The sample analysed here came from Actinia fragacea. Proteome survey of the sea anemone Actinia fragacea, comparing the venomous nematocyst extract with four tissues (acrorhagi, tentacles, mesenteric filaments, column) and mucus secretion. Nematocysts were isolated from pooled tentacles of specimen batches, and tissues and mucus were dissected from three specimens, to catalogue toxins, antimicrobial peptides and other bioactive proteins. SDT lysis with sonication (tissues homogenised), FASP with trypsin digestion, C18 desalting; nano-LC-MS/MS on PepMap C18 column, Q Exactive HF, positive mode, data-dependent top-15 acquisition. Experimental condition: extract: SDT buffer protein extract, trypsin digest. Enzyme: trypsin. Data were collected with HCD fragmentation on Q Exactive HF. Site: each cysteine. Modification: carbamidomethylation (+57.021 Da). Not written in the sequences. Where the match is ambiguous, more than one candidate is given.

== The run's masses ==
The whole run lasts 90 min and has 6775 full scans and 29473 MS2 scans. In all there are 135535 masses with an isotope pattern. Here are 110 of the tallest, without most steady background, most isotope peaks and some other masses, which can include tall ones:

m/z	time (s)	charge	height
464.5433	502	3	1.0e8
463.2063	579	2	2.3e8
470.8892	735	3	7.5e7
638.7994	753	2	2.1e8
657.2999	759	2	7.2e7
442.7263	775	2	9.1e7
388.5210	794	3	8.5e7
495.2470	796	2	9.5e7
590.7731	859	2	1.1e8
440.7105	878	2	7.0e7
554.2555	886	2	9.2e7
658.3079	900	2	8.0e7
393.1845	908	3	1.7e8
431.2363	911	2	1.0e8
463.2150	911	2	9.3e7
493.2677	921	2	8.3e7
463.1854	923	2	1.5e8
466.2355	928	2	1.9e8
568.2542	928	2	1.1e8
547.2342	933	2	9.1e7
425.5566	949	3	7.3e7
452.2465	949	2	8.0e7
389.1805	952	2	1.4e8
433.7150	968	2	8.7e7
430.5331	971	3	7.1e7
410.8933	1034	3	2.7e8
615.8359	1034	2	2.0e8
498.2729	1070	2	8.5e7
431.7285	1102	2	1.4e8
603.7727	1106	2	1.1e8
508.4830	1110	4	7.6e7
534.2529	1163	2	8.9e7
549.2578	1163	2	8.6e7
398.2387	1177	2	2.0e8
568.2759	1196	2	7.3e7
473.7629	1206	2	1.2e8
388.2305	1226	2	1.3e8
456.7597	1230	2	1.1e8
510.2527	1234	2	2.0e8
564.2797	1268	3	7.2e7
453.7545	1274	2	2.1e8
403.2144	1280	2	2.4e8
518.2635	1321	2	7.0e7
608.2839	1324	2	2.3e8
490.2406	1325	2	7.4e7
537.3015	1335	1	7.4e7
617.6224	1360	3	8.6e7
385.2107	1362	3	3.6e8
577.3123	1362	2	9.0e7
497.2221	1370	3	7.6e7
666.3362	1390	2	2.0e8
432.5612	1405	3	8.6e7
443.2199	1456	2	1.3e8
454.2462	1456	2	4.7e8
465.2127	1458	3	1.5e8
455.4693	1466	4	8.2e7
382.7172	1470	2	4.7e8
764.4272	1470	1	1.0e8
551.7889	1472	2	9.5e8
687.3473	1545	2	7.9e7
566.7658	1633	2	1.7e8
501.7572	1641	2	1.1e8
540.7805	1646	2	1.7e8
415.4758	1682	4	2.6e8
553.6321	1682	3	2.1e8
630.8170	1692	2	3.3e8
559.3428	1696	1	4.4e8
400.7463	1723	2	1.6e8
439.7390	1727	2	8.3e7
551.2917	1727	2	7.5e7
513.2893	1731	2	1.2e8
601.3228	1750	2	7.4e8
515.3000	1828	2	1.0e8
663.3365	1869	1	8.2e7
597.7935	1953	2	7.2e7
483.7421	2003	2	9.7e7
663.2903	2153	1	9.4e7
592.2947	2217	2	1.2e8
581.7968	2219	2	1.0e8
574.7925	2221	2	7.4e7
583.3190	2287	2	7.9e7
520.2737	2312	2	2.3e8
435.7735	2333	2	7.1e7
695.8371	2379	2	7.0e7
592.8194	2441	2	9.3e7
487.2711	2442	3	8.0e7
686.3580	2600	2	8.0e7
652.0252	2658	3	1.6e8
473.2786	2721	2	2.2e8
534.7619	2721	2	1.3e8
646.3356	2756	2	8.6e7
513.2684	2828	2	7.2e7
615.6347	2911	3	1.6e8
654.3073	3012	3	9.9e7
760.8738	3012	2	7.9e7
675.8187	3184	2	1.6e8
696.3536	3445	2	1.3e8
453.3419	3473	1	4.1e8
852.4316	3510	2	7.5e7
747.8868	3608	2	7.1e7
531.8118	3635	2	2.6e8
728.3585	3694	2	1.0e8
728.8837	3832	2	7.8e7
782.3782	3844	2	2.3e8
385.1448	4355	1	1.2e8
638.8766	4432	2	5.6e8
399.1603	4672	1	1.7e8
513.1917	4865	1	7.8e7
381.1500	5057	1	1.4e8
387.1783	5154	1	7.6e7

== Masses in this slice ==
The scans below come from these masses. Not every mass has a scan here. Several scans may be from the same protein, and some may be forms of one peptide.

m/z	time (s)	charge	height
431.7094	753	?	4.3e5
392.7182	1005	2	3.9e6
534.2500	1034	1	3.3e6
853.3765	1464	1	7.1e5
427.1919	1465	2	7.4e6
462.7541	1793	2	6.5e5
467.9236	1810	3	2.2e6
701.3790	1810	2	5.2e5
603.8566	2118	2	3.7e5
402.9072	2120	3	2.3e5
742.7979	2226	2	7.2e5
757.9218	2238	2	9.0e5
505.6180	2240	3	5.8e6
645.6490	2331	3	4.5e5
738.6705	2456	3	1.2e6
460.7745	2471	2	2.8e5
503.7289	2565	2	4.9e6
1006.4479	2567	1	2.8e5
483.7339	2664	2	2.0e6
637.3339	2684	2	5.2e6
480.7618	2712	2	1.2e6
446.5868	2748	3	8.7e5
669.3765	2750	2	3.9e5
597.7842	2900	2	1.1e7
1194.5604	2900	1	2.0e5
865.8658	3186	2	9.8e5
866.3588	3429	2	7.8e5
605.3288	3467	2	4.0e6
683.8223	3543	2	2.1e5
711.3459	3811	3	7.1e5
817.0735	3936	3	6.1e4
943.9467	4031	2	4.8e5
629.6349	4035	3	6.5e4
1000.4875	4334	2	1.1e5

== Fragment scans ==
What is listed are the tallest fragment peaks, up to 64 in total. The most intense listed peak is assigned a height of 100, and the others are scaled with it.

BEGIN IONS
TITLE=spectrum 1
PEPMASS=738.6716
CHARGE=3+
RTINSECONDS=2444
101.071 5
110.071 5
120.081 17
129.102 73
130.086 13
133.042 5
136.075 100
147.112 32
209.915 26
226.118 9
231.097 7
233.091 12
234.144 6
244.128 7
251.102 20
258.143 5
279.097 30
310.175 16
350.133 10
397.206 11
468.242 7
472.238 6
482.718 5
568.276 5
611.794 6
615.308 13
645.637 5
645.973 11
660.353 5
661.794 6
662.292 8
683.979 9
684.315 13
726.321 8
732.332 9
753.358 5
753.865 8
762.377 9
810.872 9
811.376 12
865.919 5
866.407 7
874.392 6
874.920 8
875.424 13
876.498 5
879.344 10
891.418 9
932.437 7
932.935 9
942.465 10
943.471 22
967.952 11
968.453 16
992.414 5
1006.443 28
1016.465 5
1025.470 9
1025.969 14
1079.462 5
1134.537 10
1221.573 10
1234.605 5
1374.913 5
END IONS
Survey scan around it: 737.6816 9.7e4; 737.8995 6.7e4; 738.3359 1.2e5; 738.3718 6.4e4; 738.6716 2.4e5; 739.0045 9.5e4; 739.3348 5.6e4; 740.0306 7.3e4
Possible identities:
1. YDADKDGDLSKDEFFASYK - probable
From: Reticulocalbin-2-like (LOC116288785, A0A6P8HFX3, Actinia tenebrosa)
Peak labels: 136.08 imm(Y), 129.10 y1-H2O, 147.11 y1, 279.10 b2, 1006.44 y8, 251.10 a2, 120.08 imm(F), 968.45 y17++, 310.18 y2, 1025.97 y18++, 130.09 y1-NH3, 875.42 y15++, 615.31 y5, 811.38 y14++, 397.21 y3, 1134.54 y9, 350.13 b3, 1221.57 y10, 932.94 y16++, 762.38 y6, 891.42 y7, 662.29 b12++, 753.87 y13++, 866.41 y15-H2O++, 244.13 internal DK, 468.24 y4, 874.39 y7-NH3

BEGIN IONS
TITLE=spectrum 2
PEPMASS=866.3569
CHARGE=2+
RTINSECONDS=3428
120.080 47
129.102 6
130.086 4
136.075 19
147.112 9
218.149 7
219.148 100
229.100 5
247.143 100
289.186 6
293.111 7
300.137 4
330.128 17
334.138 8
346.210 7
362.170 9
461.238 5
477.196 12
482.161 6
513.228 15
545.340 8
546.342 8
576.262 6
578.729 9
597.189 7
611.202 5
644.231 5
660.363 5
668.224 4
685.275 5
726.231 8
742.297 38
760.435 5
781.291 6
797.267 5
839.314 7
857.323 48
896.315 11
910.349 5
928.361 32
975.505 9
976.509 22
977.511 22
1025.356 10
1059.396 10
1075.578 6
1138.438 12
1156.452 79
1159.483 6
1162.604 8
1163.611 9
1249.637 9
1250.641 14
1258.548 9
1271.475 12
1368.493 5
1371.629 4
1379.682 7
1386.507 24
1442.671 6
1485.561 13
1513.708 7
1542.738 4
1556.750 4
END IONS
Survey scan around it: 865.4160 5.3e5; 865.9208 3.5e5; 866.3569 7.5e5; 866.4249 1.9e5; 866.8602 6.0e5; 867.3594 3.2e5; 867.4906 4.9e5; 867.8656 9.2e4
Possible identities:
1. VFVDDPMAN(+0.98)GGDHDEL - secure
From: Reticulocalbin-2-like (LOC116288785, A0A6P8HFX3, Actinia tenebrosa)
Peak labels: 219.15 a2, 247.14 b2, 1156.45 y11, 857.32 y8, 120.08 imm(F), 742.30 y7, 928.36 y9, 1386.51 y13, 330.13 internal VDD, 513.23 y4, 1485.56 y14, 1138.44 y11-H2O, 477.20 internal FVDD, 1271.48 y12, 1059.40 y10, 578.73 y11++, 362.17 internal FVD, 839.31 y8-H2O, 346.21 b3, 576.26 b5, 685.28 y6, 1368.49 y13-H2O, 910.35 y9-H2O, 461.24 b4, 229.10 internal PM, 300.14 internal PMA

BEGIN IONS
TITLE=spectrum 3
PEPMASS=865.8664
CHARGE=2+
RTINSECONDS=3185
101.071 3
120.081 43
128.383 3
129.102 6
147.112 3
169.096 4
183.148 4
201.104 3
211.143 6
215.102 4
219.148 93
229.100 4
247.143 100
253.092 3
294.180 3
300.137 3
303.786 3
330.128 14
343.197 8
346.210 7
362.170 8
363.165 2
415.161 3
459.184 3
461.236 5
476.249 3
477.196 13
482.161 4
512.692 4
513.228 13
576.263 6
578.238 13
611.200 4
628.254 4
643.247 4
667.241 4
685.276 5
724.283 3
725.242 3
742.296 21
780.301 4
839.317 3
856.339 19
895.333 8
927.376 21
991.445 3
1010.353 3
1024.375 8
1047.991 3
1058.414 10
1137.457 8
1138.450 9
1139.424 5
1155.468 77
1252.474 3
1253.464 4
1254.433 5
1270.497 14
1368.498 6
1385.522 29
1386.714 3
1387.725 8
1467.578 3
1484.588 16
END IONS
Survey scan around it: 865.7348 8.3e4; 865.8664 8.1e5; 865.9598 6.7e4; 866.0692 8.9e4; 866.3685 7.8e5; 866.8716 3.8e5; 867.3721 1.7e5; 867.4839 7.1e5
Against scan 2, this peptide measures about 0.98 Da lighter. The peaks in common include that scan's b2, b3, b4, b5, y4, y6 and y7. Shifted by that mass, divided by the ion's charge: scan 2's y8 to 856.34, y9 to 927.38, y10 to 1058.41, y11 to 1155.47, y11++ to 578.24.
Possible identities:
1. VFVDDPMANGGDHDEL - secure
From: Reticulocalbin-2-like (LOC116288785, A0A6P8HFX3, Actinia tenebrosa)
Peak labels: 247.14 b2, 219.15 a2, 1155.47 y11, 120.08 imm(F), 1385.52 y13, 742.30 y7, 927.38 y9, 856.34 y8, 1484.59 y14, 330.13 internal VDD, 1270.50 y12, 578.24 y11++, 513.23 y4, 477.20 internal FVDD, 1058.41 y10, 1138.45 y11-NH3, 1137.46 y11-H2O, 362.17 internal FVD, 346.21 b3, 1368.50 y13-NH3, 576.26 b5, 461.24 b4, 685.28 y6, 628.25 y5, 215.10 internal VD, 1253.46 y12-NH3, 229.10 internal PM, 839.32 y8-NH3, 1252.47 y12-H2O, 724.28 y7-H2O, 201.10 internal PM-CO, 300.14 internal PMA, 253.09 internal DH, 415.16 internal DPMA

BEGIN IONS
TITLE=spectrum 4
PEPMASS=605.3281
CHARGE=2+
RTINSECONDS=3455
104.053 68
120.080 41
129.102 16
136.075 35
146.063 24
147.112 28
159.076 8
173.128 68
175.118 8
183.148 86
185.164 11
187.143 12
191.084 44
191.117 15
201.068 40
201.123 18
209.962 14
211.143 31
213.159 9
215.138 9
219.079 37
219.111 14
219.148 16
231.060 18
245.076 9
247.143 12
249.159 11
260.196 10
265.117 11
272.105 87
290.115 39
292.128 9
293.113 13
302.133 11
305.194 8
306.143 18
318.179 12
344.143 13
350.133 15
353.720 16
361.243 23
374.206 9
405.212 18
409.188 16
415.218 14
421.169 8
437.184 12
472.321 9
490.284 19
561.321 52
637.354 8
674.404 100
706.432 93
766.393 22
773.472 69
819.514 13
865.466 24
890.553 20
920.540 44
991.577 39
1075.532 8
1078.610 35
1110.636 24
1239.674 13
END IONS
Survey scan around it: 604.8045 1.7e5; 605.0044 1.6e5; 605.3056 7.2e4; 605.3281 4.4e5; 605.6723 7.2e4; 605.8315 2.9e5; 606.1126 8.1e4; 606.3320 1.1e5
Possible identities:
1. MSAFVIAETLK - secure
From: Reticulocalbin-2-like (LOC116288785, A0A6P8HFX3, Actinia tenebrosa)
Peak labels: 674.40 y6, 272.11 b3-H2O, 773.47 y7, 104.05 imm(M), 561.32 y5, 191.08 a2, 920.54 y8, 120.08 imm(F), 201.07 b2-H2O, 290.12 b3, 991.58 y9, 219.08 b2, 1078.61 y10, 147.11 y1, 361.24 y3, 490.28 y4, 306.14 internal SAF, 405.21 internal SAFV, 129.10 y1-H2O, 219.15 internal FV-CO, 409.19 a4, 191.12 internal AF-CO, 415.22 internal IAET, 219.11 internal AF, 318.18 internal AFV, 437.18 b4, 187.14 internal TL-CO, 247.14 internal FV, 185.16 internal VI-CO, 302.13 internal AET, 260.20 y2, 215.14 internal TL, 213.16 internal VI, 159.08 internal SA

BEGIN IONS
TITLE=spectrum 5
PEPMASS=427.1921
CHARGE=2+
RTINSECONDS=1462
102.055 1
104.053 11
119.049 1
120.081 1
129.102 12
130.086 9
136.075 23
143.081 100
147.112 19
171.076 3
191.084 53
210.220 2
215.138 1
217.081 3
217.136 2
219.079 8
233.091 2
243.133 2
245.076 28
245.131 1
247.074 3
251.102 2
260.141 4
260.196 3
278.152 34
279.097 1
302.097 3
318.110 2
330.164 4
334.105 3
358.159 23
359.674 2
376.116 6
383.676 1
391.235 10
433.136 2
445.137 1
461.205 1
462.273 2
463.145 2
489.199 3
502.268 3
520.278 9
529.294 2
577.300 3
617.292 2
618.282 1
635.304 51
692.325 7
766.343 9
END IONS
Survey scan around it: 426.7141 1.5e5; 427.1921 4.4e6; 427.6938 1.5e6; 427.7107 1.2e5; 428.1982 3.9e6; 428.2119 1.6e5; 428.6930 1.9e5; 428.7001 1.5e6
Possible identities:
1. SMDEIMK - secure
From: Reticulocalbin-2-like (LOC116288785, A0A6P8HFX3, Actinia tenebrosa)
Peak labels: 191.08 a2, 635.30 y5, 278.15 y2, 245.08 internal DE, 358.16 internal DEI, 147.11 y1, 129.10 y1-H2O, 104.05 imm(M), 391.24 y3, 520.28 y4, 130.09 y1-NH3, 766.34 y6, 219.08 b2, 376.12 internal MDE, 260.14 y2-H2O, 489.20 internal MDEI, 334.11 b3, 217.08 internal DE-CO, 247.07 internal MD, 502.27 y4-H2O, 217.14 internal IM-CO, 243.13 internal EI, 617.29 y5-H2O, 463.15 b4, 215.14 internal EI-CO, 618.28 y5-NH3, 445.14 b4-H2O, 383.68 y6++, 102.06 imm(E), 245.13 internal IM

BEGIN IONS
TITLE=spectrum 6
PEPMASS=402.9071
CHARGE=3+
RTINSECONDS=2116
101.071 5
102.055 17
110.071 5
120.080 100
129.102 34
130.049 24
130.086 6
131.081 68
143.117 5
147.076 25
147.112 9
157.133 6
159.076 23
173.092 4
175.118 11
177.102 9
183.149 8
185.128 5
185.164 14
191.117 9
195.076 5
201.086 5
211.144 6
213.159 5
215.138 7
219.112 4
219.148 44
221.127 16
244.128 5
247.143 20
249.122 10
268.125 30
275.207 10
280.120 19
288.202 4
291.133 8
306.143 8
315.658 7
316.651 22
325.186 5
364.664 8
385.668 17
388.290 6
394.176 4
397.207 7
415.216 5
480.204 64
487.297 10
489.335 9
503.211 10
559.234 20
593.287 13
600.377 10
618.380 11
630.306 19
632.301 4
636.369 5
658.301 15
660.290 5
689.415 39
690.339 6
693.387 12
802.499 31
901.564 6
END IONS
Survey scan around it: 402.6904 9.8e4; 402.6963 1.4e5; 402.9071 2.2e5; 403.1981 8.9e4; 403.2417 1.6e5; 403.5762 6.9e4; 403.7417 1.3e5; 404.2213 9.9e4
Possible identities:
1. SAFVIAETLKK - secure
From: Reticulocalbin-2-like (LOC116288785, A0A6P8HFX3, Actinia tenebrosa)
Peak labels: 120.08 imm(F), 131.08 a2, 689.42 y6, 129.10 y1-H2O, 802.50 y7, 159.08 b2, 102.06 imm(E), 618.38 y5, 275.21 y2, 489.34 y4, 147.11 y1, 306.14 b3, 388.29 y3, 130.09 y1-NH3, 901.56 y8, 415.22 internal IAET

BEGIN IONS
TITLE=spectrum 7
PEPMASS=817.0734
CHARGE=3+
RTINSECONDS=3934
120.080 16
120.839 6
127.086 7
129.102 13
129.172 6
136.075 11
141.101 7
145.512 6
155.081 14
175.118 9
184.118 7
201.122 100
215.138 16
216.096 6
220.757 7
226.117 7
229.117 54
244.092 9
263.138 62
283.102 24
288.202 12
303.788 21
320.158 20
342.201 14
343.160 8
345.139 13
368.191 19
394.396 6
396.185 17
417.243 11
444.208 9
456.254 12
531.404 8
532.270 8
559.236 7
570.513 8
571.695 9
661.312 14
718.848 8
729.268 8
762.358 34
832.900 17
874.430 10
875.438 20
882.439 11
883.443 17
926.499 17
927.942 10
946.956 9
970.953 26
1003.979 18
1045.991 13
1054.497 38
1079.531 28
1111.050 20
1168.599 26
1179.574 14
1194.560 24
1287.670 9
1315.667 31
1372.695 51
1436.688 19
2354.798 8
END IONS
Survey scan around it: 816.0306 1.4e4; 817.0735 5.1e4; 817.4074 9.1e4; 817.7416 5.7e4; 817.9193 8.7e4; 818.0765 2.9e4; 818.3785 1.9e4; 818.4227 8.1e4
Possible identities:
1. DIITNEVDLNKDGFLTEDEIR - secure
From: Reticulocalbin-2-like (LOC116288785, A0A6P8HFX3, Actinia tenebrosa)
Peak labels: 201.12 a2, 229.12 b2, 1054.50 y18++, 762.36 y6, 1079.53 y9, 1194.56 y10, 875.44 y7, 1111.05 y19++, 1436.69 y12, 1003.98 y17++, 832.90 y14++, 215.14 internal IT, 120.08 imm(F), 342.20 b3, 661.31 y5, 1045.99 y18-NH3++, 345.14 internal TNE, 288.20 y2, 417.24 y3, 882.44 y15++, 175.12 y1, 946.96 y16++, 444.21 internal TNEV, 244.09 internal NE, 532.27 y4, 718.85 y12++, 343.16 internal NEV, 216.10 internal TN

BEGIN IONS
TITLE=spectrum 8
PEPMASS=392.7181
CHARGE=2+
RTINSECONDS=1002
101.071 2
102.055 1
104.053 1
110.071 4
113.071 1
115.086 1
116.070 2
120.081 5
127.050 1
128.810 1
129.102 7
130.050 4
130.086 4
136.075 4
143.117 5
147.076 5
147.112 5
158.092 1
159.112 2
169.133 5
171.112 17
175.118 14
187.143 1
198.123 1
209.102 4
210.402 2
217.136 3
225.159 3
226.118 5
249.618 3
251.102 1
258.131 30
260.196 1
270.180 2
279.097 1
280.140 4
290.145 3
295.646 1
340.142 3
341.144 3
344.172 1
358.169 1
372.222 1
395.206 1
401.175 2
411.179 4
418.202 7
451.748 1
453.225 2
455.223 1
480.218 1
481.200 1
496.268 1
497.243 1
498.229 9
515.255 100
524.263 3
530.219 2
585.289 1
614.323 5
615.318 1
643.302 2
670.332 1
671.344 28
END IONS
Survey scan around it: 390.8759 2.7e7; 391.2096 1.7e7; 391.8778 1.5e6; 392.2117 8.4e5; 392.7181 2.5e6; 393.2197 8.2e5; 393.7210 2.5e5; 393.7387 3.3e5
Possible identities:
1. LGVPQDR - secure
From: L-dopachrome isomerase (LOC116288847, A0A6P8HG44, Actinia tenebrosa)
Peak labels: 515.26 y4, 258.13 y4++, 671.34 y6, 171.11 b2, 175.12 y1, 498.23 y4-NH3, 418.20 y3, 226.12 internal PQ, 614.32 y5, 143.12 a2, 341.14 internal PQD, 249.62 y4-NH3++, 290.15 y2, 270.18 b3, 401.18 y3-NH3, 101.07 imm(Q), 198.12 internal PQ-CO, 497.24 y4-H2O, 158.09 y1-NH3

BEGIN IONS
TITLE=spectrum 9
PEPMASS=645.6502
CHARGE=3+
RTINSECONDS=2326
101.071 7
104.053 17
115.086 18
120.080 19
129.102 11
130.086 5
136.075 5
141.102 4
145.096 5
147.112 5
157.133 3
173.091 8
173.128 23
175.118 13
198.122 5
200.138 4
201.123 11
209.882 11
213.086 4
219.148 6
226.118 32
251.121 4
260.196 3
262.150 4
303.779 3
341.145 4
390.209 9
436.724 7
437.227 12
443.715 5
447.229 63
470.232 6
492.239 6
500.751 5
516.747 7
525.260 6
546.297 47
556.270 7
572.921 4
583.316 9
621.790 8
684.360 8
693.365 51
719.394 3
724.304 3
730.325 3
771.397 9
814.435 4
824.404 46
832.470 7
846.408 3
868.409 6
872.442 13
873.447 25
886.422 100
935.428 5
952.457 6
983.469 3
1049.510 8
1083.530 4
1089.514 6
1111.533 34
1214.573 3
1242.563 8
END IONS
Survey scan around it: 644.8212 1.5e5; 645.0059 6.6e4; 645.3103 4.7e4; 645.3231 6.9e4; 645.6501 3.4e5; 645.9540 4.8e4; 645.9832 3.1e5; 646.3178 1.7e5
Possible identities: no confident match

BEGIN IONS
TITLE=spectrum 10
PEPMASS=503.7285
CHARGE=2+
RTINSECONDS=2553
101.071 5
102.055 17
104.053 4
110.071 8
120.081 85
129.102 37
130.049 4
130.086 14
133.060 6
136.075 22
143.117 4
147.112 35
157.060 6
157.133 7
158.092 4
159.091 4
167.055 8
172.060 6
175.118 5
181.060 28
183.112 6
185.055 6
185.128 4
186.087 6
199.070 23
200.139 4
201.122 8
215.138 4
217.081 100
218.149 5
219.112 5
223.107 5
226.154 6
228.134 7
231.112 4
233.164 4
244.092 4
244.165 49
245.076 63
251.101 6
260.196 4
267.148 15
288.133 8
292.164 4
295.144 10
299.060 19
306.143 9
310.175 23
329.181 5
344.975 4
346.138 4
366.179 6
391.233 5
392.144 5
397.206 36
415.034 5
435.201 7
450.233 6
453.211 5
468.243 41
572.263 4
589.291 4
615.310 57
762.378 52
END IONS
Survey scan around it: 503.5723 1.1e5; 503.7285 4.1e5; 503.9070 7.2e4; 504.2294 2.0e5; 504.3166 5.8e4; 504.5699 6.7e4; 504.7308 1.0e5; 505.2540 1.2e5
Relative to scan 1, the neutral mass is about 1207.55 Da lighter. Recurring here: scan 1's y1, y2, y3, y4, y5 and y6.
Possible identities:
1. DEFFASYK - secure
From: Reticulocalbin-2-like (LOC116288785, A0A6P8HFX3, Actinia tenebrosa)
Peak labels: 217.08 a2, 120.08 imm(F), 245.08 b2, 615.31 y5, 762.38 y6, 468.24 y4, 129.10 y1-H2O, 397.21 y3, 147.11 y1, 310.18 y2, 136.08 imm(Y), 102.06 imm(E), 267.15 internal FF-CO, 130.09 y1-NH3, 295.14 internal FF, 306.14 internal FAS, 288.13 internal FAS-H2O, 366.18 internal FFA, 450.23 y4-H2O, 251.10 internal SY, 219.11 internal FA, 392.14 b3, 223.11 internal SY-CO, 453.21 internal FFAS, 292.16 y2-H2O

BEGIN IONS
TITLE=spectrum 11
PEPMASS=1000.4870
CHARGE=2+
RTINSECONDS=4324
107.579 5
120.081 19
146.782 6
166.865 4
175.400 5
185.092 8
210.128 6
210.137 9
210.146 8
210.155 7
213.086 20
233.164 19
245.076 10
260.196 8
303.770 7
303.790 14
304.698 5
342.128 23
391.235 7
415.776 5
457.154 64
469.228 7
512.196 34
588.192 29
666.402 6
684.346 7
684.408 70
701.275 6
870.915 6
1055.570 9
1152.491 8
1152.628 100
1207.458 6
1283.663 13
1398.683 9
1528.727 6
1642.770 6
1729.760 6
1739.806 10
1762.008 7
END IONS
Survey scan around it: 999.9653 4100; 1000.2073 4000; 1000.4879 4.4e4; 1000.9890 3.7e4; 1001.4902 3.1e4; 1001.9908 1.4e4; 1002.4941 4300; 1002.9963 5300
Possible identities:
1. LFPDEDMPLEEPPVMIK - secure
From: Reticulocalbin-2-like (LOC116288785, A0A6P8HFX3, Actinia tenebrosa)
Peak labels: 1152.63 y10, 684.41 y6, 457.15 internal PDED, 588.19 internal PDEDM, 342.13 internal PDE, 213.09 internal PD, 120.08 imm(F), 233.16 a2, 1283.66 y11, 1739.81 y15, 245.08 internal DE, 1398.68 y12, 1055.57 y9, 260.20 y2, 185.09 internal PD-CO, 391.24 y3, 469.23 internal PLEE, 1642.77 y14

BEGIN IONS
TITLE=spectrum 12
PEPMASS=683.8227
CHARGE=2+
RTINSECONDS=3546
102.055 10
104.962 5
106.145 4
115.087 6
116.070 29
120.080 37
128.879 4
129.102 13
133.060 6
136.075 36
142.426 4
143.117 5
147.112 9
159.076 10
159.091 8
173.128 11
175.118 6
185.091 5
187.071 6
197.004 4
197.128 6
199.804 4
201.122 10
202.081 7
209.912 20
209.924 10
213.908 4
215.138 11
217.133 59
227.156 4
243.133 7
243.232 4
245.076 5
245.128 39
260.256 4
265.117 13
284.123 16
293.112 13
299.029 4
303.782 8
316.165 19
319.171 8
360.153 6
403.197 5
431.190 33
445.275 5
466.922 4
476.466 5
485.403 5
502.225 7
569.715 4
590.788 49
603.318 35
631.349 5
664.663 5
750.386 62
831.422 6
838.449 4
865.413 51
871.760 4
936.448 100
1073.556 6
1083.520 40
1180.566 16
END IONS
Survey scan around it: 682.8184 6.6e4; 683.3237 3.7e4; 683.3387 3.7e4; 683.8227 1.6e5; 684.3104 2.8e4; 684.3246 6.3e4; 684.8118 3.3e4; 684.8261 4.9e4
Possible identities:
1. ADPFADFGNLSGR - secure
From: Auxilin (LOC116302836, A0A6P8INY6, Actinia tenebrosa)
Peak labels: 936.45 y9, 750.39 y7, 217.13 internal PF-CO, 865.41 y8, 590.79 y11++, 1083.52 y10, 245.13 internal PF, 120.08 imm(F), 603.32 y6, 431.19 b4, 316.17 internal PFA, 1180.57 y11, 284.12 b3, 173.13 internal LS-CO, 159.08 a2, 201.12 internal LS, 319.17 y3, 502.23 b5, 175.12 y1, 187.07 b2, 360.15 internal DPF, 403.20 a4

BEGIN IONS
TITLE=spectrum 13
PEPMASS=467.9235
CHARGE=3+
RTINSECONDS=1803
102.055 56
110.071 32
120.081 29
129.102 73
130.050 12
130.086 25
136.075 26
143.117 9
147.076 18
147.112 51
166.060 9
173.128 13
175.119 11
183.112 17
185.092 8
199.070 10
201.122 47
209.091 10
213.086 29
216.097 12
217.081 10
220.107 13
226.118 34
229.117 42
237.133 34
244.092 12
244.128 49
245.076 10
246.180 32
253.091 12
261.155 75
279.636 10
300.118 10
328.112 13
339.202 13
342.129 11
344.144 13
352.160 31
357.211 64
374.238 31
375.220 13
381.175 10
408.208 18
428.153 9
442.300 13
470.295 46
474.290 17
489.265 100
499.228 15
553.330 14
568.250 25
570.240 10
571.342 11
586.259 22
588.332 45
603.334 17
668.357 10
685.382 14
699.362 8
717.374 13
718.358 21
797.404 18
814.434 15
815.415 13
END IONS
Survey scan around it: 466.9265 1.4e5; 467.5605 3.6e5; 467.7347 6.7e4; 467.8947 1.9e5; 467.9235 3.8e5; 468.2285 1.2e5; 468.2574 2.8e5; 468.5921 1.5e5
Possible identities:
1. KDIITNEVDLNK - secure
From: Reticulocalbin-2-like (LOC116288785, A0A6P8HFX3, Actinia tenebrosa)
Peak labels: 489.27 y4, 261.16 y2, 129.10 y1-H2O, 357.21 b3, 102.06 imm(E), 147.11 y1, 244.13 b2, 201.12 internal DI-CO, 470.30 b4, 588.33 y5, 229.12 internal DI, 226.12 b2-H2O, 374.24 y3, 130.09 y1-NH3, 797.40 b7-NH3, 814.43 b7, 553.33 b5-H2O, 685.38 b6, 442.30 a4, 717.37 y6, 344.14 internal EVD, 339.20 b3-H2O, 244.09 internal NE, 216.10 internal TN, 571.34 b5, 668.36 b6-NH3, 699.36 y6-H2O

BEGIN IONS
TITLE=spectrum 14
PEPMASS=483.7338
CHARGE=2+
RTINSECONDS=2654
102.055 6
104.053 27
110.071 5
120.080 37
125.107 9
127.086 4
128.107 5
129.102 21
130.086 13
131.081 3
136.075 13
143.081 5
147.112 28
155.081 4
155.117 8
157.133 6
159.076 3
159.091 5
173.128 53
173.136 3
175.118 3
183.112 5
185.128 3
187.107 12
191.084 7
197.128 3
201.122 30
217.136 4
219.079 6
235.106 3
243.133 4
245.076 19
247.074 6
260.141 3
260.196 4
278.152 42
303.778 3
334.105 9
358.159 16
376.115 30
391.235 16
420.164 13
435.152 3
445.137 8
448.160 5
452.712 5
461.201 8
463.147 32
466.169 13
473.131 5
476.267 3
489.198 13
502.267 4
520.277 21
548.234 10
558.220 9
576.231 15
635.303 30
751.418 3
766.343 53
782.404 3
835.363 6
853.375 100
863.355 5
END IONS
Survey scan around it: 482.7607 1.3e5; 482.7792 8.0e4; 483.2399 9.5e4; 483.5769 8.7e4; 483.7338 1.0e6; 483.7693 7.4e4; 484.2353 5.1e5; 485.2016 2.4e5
Against scan 5, this peptide measures about 113.08 Da heavier. Shared peaks include scan 5's y1, y2, y3, y4, y5 and y6. Moved by the same mass: that scan's b4 to 576.23 (b5 here).
Possible identities:
1. LSMDEIMK - secure
From: Reticulocalbin-2-like (LOC116288785, A0A6P8HFX3, Actinia tenebrosa)
Peak labels: 853.38 y7, 766.34 y6, 173.13 a2, 278.15 y2, 463.15 internal SMDE, 635.30 y5, 376.12 internal MDE, 201.12 b2, 147.11 y1, 104.05 imm(M), 520.28 y4, 129.10 y1-H2O, 245.08 internal DE, 391.24 y3, 358.16 internal DEI, 576.23 b5, 130.09 y1-NH3, 489.20 internal MDEI, 548.23 a5, 558.22 b5-H2O, 334.11 internal SMD, 191.08 internal SM-CO, 219.08 internal SM, 835.36 y7-H2O, 102.06 imm(E), 247.07 internal MD, 183.11 b2-H2O, 243.13 internal EI, 502.27 y4-H2O, 260.14 y2-H2O

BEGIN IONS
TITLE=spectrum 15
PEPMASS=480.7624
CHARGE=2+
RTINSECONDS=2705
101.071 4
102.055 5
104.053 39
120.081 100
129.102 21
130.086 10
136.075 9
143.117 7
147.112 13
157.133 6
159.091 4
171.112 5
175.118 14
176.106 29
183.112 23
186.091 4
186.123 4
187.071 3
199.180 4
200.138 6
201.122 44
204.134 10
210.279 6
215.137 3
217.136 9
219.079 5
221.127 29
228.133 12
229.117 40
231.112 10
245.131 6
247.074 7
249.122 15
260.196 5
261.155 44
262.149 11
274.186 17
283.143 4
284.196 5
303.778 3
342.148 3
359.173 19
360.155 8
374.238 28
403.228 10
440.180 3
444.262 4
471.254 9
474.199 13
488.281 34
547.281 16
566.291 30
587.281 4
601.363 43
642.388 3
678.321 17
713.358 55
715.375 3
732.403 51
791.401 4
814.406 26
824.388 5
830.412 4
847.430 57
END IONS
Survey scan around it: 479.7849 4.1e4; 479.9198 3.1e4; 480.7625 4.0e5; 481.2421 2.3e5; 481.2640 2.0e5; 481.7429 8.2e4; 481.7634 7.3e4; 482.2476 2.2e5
Possible identities: unknown

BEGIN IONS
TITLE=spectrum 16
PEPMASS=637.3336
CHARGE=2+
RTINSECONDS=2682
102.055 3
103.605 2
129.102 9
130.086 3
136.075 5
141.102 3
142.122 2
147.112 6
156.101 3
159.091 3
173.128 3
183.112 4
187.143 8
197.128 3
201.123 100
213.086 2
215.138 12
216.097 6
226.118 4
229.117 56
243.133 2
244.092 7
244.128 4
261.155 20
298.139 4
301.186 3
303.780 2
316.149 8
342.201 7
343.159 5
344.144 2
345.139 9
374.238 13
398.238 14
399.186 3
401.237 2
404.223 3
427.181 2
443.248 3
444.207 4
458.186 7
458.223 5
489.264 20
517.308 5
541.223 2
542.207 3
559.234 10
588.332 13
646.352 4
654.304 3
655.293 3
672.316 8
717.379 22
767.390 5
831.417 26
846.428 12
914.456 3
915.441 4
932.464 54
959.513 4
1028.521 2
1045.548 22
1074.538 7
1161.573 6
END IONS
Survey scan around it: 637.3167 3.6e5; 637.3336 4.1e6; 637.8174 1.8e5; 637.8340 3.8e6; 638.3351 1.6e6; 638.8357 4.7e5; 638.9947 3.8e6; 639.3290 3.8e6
Compared with scan 13, this peptide measures about 128.10 Da lighter. Shared peaks include that scan's y1, y2, y3, y4, y5 and y6. Moved by the same mass: that scan's b3 to 229.12 (b2 here), b4 to 342.20 (b3 here), b5 to 443.25 (b4 here).
Possible identities:
1. DIITNEVDLNK - secure
From: Reticulocalbin-2-like (LOC116288785, A0A6P8HFX3, Actinia tenebrosa)
Peak labels: 201.12 a2, 229.12 b2, 932.46 y8, 831.42 y7, 1045.55 y9, 717.38 y6, 489.26 y4, 261.16 y2, 374.24 y3, 588.33 y5, 215.14 internal IT, 345.14 internal TNE, 129.10 y1-H2O, 187.14 internal IT-CO, 342.20 b3, 458.19 internal NEVD, 244.09 internal NE, 147.11 y1, 216.10 internal TN, 458.22 y8-NH3++, 767.39 b7-H2O, 343.16 internal NEV, 915.44 y8-NH3, 444.21 internal TNEV, 244.13 y2-NH3, 443.25 b4, 914.46 y8-H2O, 197.13 internal IT-H2O, 130.09 y1-NH3, 102.06 imm(E), 1028.52 y9-NH3, 344.14 internal EVD

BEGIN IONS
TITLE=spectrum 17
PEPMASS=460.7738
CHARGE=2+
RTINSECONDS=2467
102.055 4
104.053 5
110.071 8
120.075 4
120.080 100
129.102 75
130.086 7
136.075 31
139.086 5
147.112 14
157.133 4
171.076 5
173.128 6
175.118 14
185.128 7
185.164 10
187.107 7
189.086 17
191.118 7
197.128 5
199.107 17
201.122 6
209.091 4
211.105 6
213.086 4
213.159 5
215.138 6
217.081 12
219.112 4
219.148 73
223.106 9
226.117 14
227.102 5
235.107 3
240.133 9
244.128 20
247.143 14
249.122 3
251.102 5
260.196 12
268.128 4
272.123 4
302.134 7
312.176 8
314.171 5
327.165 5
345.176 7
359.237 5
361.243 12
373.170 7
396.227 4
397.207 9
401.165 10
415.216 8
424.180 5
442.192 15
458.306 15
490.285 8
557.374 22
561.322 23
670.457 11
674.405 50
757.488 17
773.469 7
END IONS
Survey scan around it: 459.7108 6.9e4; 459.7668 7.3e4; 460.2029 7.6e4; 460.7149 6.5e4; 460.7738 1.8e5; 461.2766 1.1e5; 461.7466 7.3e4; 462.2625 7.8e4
Compared with scan 4, this peptide measures about 289.11 Da lighter. Recurring here: that scan's y1, y2, y3, y4, y5, y6 and y7.
Possible identities:
1. FVIAETLK - secure
From: Reticulocalbin-2-like (LOC116288785, A0A6P8HFX3, Actinia tenebrosa)
Peak labels: 120.08 imm(F), 129.10 y1-H2O, 219.15 a2, 674.41 y6, 561.32 y5, 247.14 b2, 147.11 y1, 260.20 y2, 361.24 y3, 490.29 y4, 415.22 internal IAET, 773.47 y7, 302.13 internal AET, 130.09 y1-NH3, 314.17 internal IAE, 102.06 imm(E)

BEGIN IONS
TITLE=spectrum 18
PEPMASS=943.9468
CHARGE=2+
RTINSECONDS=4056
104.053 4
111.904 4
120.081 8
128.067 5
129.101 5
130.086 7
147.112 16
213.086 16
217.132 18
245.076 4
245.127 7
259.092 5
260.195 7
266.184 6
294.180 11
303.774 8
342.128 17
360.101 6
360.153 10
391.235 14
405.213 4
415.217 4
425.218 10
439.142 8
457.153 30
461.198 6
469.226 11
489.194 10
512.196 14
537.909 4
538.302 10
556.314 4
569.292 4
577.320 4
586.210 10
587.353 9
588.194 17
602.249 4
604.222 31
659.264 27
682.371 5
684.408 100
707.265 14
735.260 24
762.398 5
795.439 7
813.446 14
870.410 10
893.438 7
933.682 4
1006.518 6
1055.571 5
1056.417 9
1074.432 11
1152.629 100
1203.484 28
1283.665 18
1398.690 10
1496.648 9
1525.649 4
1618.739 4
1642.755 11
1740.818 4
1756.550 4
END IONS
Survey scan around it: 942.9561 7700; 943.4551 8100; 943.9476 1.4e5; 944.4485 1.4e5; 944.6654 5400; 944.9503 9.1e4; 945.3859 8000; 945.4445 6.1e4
Against scan 11, this peptide measures about 113.08 Da lighter. The peaks in common include scan 11's y2, y3, y6, y9, y10, y11, y12 and y14.
Possible identities:
1. FPDEDMPLEEPPVMIK - secure
From: Reticulocalbin-2-like (LOC116288785, A0A6P8HFX3, Actinia tenebrosa)
Peak labels: 684.41 y6, 1152.63 y10, 604.22 b5, 457.15 internal PDED, 1203.48 b10, 735.26 b6, 1283.67 y11, 217.13 a2, 588.19 internal PDEDM, 342.13 internal PDE, 147.11 y1, 213.09 internal PD, 707.27 a6, 813.45 y7, 391.24 y3, 469.23 internal PLEE, 294.18 internal PPV, 1642.76 y14, 1074.43 b9, 425.22 internal PPVM, 538.30 internal PPVMI, 1398.69 y12, 586.21 b5-H2O, 360.15 b3, 870.41 y15++, 489.19 b4, 587.35 y5, 1496.65 b13, 1056.42 b9-H2O, 120.08 imm(F), 130.09 y1-NH3, 260.20 y2, 245.13 b2, 795.44 y7-H2O, 360.10 internal DED, 461.20 a4, 1055.57 y9, 129.10 y1-H2O, 259.09 internal EE, 104.05 imm(M), 245.08 internal DE

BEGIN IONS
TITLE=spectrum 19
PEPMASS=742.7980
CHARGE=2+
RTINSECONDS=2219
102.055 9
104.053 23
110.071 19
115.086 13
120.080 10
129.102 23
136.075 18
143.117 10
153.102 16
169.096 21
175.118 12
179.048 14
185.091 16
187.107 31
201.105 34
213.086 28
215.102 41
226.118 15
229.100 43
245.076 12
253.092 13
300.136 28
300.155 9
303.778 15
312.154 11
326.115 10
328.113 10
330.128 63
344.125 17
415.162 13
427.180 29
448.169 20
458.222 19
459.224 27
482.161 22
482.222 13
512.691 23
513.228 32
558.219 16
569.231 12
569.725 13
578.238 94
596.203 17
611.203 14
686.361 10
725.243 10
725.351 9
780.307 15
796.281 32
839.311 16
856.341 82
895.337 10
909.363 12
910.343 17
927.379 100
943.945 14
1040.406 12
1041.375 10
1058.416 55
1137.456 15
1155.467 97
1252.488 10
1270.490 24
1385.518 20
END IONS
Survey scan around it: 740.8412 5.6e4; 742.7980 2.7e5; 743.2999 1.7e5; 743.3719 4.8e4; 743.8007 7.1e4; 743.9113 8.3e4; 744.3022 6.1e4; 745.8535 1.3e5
Compared with scan 3, this peptide measures about 246.14 Da lighter. Shared peaks include scan 3's y4, y8, y9, y10, y11, y11++, y12 and y13. Moved by the same mass: that scan's b4 to 215.10 (b2 here), b5 to 330.13 (b3 here).
Possible identities:
1. VDDPMANGGDHDEL - secure
From: Reticulocalbin-2-like (LOC116288785, A0A6P8HFX3, Actinia tenebrosa)
Peak labels: 927.38 y9, 1155.47 y11, 578.24 y11++, 856.34 y8, 330.13 b3, 1058.42 y10, 229.10 internal PM, 215.10 b2, 201.11 internal PM-CO, 513.23 y4, 187.11 a2, 427.18 b4, 300.14 internal PMA, 213.09 internal DP, 1270.49 y12, 104.05 imm(M), 1385.52 y13, 110.07 imm(H), 910.34 y9-NH3, 344.13 internal DPM, 839.31 y8-NH3, 558.22 b5, 185.09 internal DP-CO, 1137.46 y11-H2O, 569.73 y11-NH3++, 415.16 internal DPMA, 253.09 internal DH, 245.08 internal DE, 909.36 y9-H2O, 1040.41 y10-H2O, 569.23 y11-H2O++, 328.11 internal DDP, 1252.49 y12-H2O, 102.06 imm(E)

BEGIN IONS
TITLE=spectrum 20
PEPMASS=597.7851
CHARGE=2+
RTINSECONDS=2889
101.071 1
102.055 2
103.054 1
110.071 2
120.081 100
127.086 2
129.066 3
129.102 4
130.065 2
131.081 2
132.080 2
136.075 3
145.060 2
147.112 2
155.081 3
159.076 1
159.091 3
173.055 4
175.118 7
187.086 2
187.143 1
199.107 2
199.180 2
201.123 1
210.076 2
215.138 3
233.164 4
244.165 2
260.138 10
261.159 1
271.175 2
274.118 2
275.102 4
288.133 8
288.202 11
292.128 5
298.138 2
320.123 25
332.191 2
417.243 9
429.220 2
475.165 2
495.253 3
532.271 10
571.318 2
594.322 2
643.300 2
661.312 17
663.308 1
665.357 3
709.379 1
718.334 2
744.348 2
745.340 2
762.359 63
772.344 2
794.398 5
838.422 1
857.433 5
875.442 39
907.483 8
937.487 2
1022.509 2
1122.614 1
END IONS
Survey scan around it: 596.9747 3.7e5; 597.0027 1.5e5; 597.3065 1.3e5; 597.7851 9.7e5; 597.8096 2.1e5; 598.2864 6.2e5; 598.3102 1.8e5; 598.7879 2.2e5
Relative to scan 7, the neutral mass is about 1254.64 Da lighter. Shared peaks include that scan's y1, y2, y3, y4, y5, y6 and y7.
Possible identities:
1. DGFLTEDEIR - secure
From: Reticulocalbin-2-like (LOC116288785, A0A6P8HFX3, Actinia tenebrosa)
Peak labels: 120.08 imm(F), 762.36 y6, 875.44 y7, 320.12 b3, 661.31 y5, 288.20 y2, 532.27 y4, 417.24 y3, 175.12 y1, 857.43 y7-H2O, 292.13 a3, 233.16 internal FL-CO, 173.06 b2, 215.14 internal LT, 744.35 y6-H2O, 643.30 y5-H2O, 145.06 a2, 102.06 imm(E), 475.17 internal TEDE, 1022.51 y8, 429.22 y7-H2O++, 271.18 y2-NH3, 745.34 y6-NH3, 187.14 internal LT-CO, 261.16 internal FL

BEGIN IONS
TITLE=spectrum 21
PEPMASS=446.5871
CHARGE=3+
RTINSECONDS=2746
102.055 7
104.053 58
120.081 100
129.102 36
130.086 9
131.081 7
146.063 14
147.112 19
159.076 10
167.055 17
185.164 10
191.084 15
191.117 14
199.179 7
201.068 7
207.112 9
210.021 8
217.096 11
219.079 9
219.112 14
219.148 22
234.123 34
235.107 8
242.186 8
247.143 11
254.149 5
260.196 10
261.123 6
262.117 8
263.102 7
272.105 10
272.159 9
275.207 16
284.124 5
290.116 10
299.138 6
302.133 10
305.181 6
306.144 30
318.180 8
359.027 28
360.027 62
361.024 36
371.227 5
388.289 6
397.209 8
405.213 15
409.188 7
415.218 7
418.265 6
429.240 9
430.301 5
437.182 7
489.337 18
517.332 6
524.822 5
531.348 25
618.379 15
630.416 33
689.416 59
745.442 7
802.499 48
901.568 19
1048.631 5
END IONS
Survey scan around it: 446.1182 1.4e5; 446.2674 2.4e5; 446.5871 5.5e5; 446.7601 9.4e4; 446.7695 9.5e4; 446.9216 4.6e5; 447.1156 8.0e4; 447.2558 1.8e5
Against scan 4, the neutral mass is about 128.10 Da heavier. Shared peaks include scan 4's b2, b3, b4 and y1. Moved by the same mass: scan 4's y2 to 388.29 (y3 here), y3 to 489.34 (y4 here), y4 to 618.38 (y5 here), y5 to 689.42 (y6 here), y6 to 802.50 (y7 here).
Possible identities:
1. MSAFVIAETLKK - secure
From: Reticulocalbin-2-like (LOC116288785, A0A6P8HFX3, Actinia tenebrosa)
Peak labels: 120.08 imm(F), 689.42 y6, 104.05 imm(M), 802.50 y7, 129.10 y1-H2O, 306.14 internal SAF, 219.15 internal FV-CO, 147.11 y1, 901.57 y8, 489.34 y4, 275.21 y2, 191.08 a2, 618.38 y5, 405.21 internal SAFV, 219.11 internal AF, 191.12 internal AF-CO, 247.14 internal FV, 159.08 internal SA, 272.11 b3-H2O, 302.13 internal AET, 290.12 b3, 219.08 b2, 130.09 y1-NH3, 242.19 internal LK, 318.18 internal AFV, 409.19 a4, 131.08 internal SA-CO, 437.18 b4, 102.06 imm(E), 201.07 b2-H2O, 415.22 internal IAET, 388.29 y3, 524.82 y9++, 1048.63 y9, 284.12 internal AET-H2O

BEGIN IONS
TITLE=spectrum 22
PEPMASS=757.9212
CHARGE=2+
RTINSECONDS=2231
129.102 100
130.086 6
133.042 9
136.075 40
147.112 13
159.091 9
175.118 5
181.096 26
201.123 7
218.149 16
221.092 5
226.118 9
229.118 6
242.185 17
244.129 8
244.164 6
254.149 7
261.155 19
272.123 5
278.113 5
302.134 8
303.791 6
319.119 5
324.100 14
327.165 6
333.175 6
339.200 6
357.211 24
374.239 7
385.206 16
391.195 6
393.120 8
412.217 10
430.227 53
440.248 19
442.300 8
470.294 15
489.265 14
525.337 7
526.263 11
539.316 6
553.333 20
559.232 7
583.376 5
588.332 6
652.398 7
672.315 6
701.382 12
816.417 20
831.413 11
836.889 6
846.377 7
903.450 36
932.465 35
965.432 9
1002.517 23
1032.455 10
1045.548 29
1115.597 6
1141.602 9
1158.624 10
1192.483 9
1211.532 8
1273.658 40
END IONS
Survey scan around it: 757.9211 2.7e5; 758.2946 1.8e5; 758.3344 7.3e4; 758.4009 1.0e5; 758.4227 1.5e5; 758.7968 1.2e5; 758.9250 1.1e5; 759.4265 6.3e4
Compared with scan 13, this peptide measures about 113.08 Da heavier. Shared peaks include scan 13's y1, y2, y3, y4 and y5. Shifted by that mass: scan 13's b2 to 357.21 (b3 here), b3 to 470.29 (b4 here), b4 to 583.38 (b5 here).
Possible identities:
1. LKDIITNEVDLNK - secure
From: Reticulocalbin-2-like (LOC116288785, A0A6P8HFX3, Actinia tenebrosa)
Peak labels: 129.10 y1-H2O, 1273.66 y11, 932.47 y8, 1045.55 y9, 357.21 b3, 261.16 y2, 242.19 b2, 470.29 b4, 489.27 y4, 147.11 y1, 701.38 y12++, 831.41 y7, 1158.62 y10, 1141.60 b10, 442.30 a4, 244.13 y2-NH3, 374.24 y3, 339.20 b3-H2O, 588.33 y5, 130.09 y1-NH3, 583.38 b5

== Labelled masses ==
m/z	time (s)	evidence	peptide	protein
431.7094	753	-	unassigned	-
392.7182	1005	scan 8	LGVPQDR	L-dopachrome isomerase (A0A6P8HG44)
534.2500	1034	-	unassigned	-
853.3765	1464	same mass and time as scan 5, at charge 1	SMDEIMK	Reticulocalbin-2-like (A0A6P8HFX3)
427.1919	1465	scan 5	SMDEIMK	Reticulocalbin-2-like (A0A6P8HFX3)
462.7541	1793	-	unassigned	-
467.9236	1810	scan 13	KDIITNEVDLNK	Reticulocalbin-2-like (A0A6P8HFX3)
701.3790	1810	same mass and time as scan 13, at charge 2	KDIITNEVDLNK	Reticulocalbin-2-like (A0A6P8HFX3)
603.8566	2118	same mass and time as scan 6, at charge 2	SAFVIAETLKK	Reticulocalbin-2-like (A0A6P8HFX3)
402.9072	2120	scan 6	SAFVIAETLKK	Reticulocalbin-2-like (A0A6P8HFX3)
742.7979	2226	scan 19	VDDPMANGGDHDEL	Reticulocalbin-2-like (A0A6P8HFX3)
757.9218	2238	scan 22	LKDIITNEVDLNK	Reticulocalbin-2-like (A0A6P8HFX3)
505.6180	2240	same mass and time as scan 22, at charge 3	LKDIITNEVDLNK	Reticulocalbin-2-like (A0A6P8HFX3)
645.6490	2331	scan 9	unassigned	-
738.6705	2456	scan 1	YDADKDGDLSKDEFFASYK	Reticulocalbin-2-like (A0A6P8HFX3)
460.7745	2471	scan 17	FVIAETLK	Reticulocalbin-2-like (A0A6P8HFX3)
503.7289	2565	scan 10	DEFFASYK	Reticulocalbin-2-like (A0A6P8HFX3)
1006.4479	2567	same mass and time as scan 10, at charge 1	DEFFASYK	Reticulocalbin-2-like (A0A6P8HFX3)
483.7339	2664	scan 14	LSMDEIMK	Reticulocalbin-2-like (A0A6P8HFX3)
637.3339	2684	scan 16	DIITNEVDLNK	Reticulocalbin-2-like (A0A6P8HFX3)
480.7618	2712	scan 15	unassigned	-
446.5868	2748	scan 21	MSAFVIAETLKK	Reticulocalbin-2-like (A0A6P8HFX3)
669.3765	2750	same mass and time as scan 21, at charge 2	MSAFVIAETLKK	Reticulocalbin-2-like (A0A6P8HFX3)
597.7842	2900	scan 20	DGFLTEDEIR	Reticulocalbin-2-like (A0A6P8HFX3)
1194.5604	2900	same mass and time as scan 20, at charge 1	DGFLTEDEIR	Reticulocalbin-2-like (A0A6P8HFX3)
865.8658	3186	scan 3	VFVDDPMANGGDHDEL	Reticulocalbin-2-like (A0A6P8HFX3)
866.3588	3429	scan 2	VFVDDPMAN(+0.98)GGDHDEL	Reticulocalbin-2-like (A0A6P8HFX3)
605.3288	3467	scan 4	MSAFVIAETLK	Reticulocalbin-2-like (A0A6P8HFX3)
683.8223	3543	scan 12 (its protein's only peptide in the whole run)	ADPFADFGNLSGR	Auxilin (A0A6P8INY6) (rests on one peptide)
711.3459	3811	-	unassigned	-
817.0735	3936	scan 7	DIITNEVDLNKDGFLTEDEIR	Reticulocalbin-2-like (A0A6P8HFX3)
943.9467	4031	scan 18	FPDEDMPLEEPPVMIK	Reticulocalbin-2-like (A0A6P8HFX3)
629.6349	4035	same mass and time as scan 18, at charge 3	FPDEDMPLEEPPVMIK	Reticulocalbin-2-like (A0A6P8HFX3)
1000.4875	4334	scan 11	LFPDEDMPLEEPPVMIK	Reticulocalbin-2-like (A0A6P8HFX3)

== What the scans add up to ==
- Scans 1, 2, 3, 4, 5, 6, 7, 10, 11, 13, 14, 16, 17, 18, 19, 20, 21 and 22: 17 peptides of Reticulocalbin-2-like (LOC116288785, A0A6P8HFX3, Actinia tenebrosa). These scans cover residues 146-168, 253-283, 318-334, 344-351 and 355-370 of its 370 residues.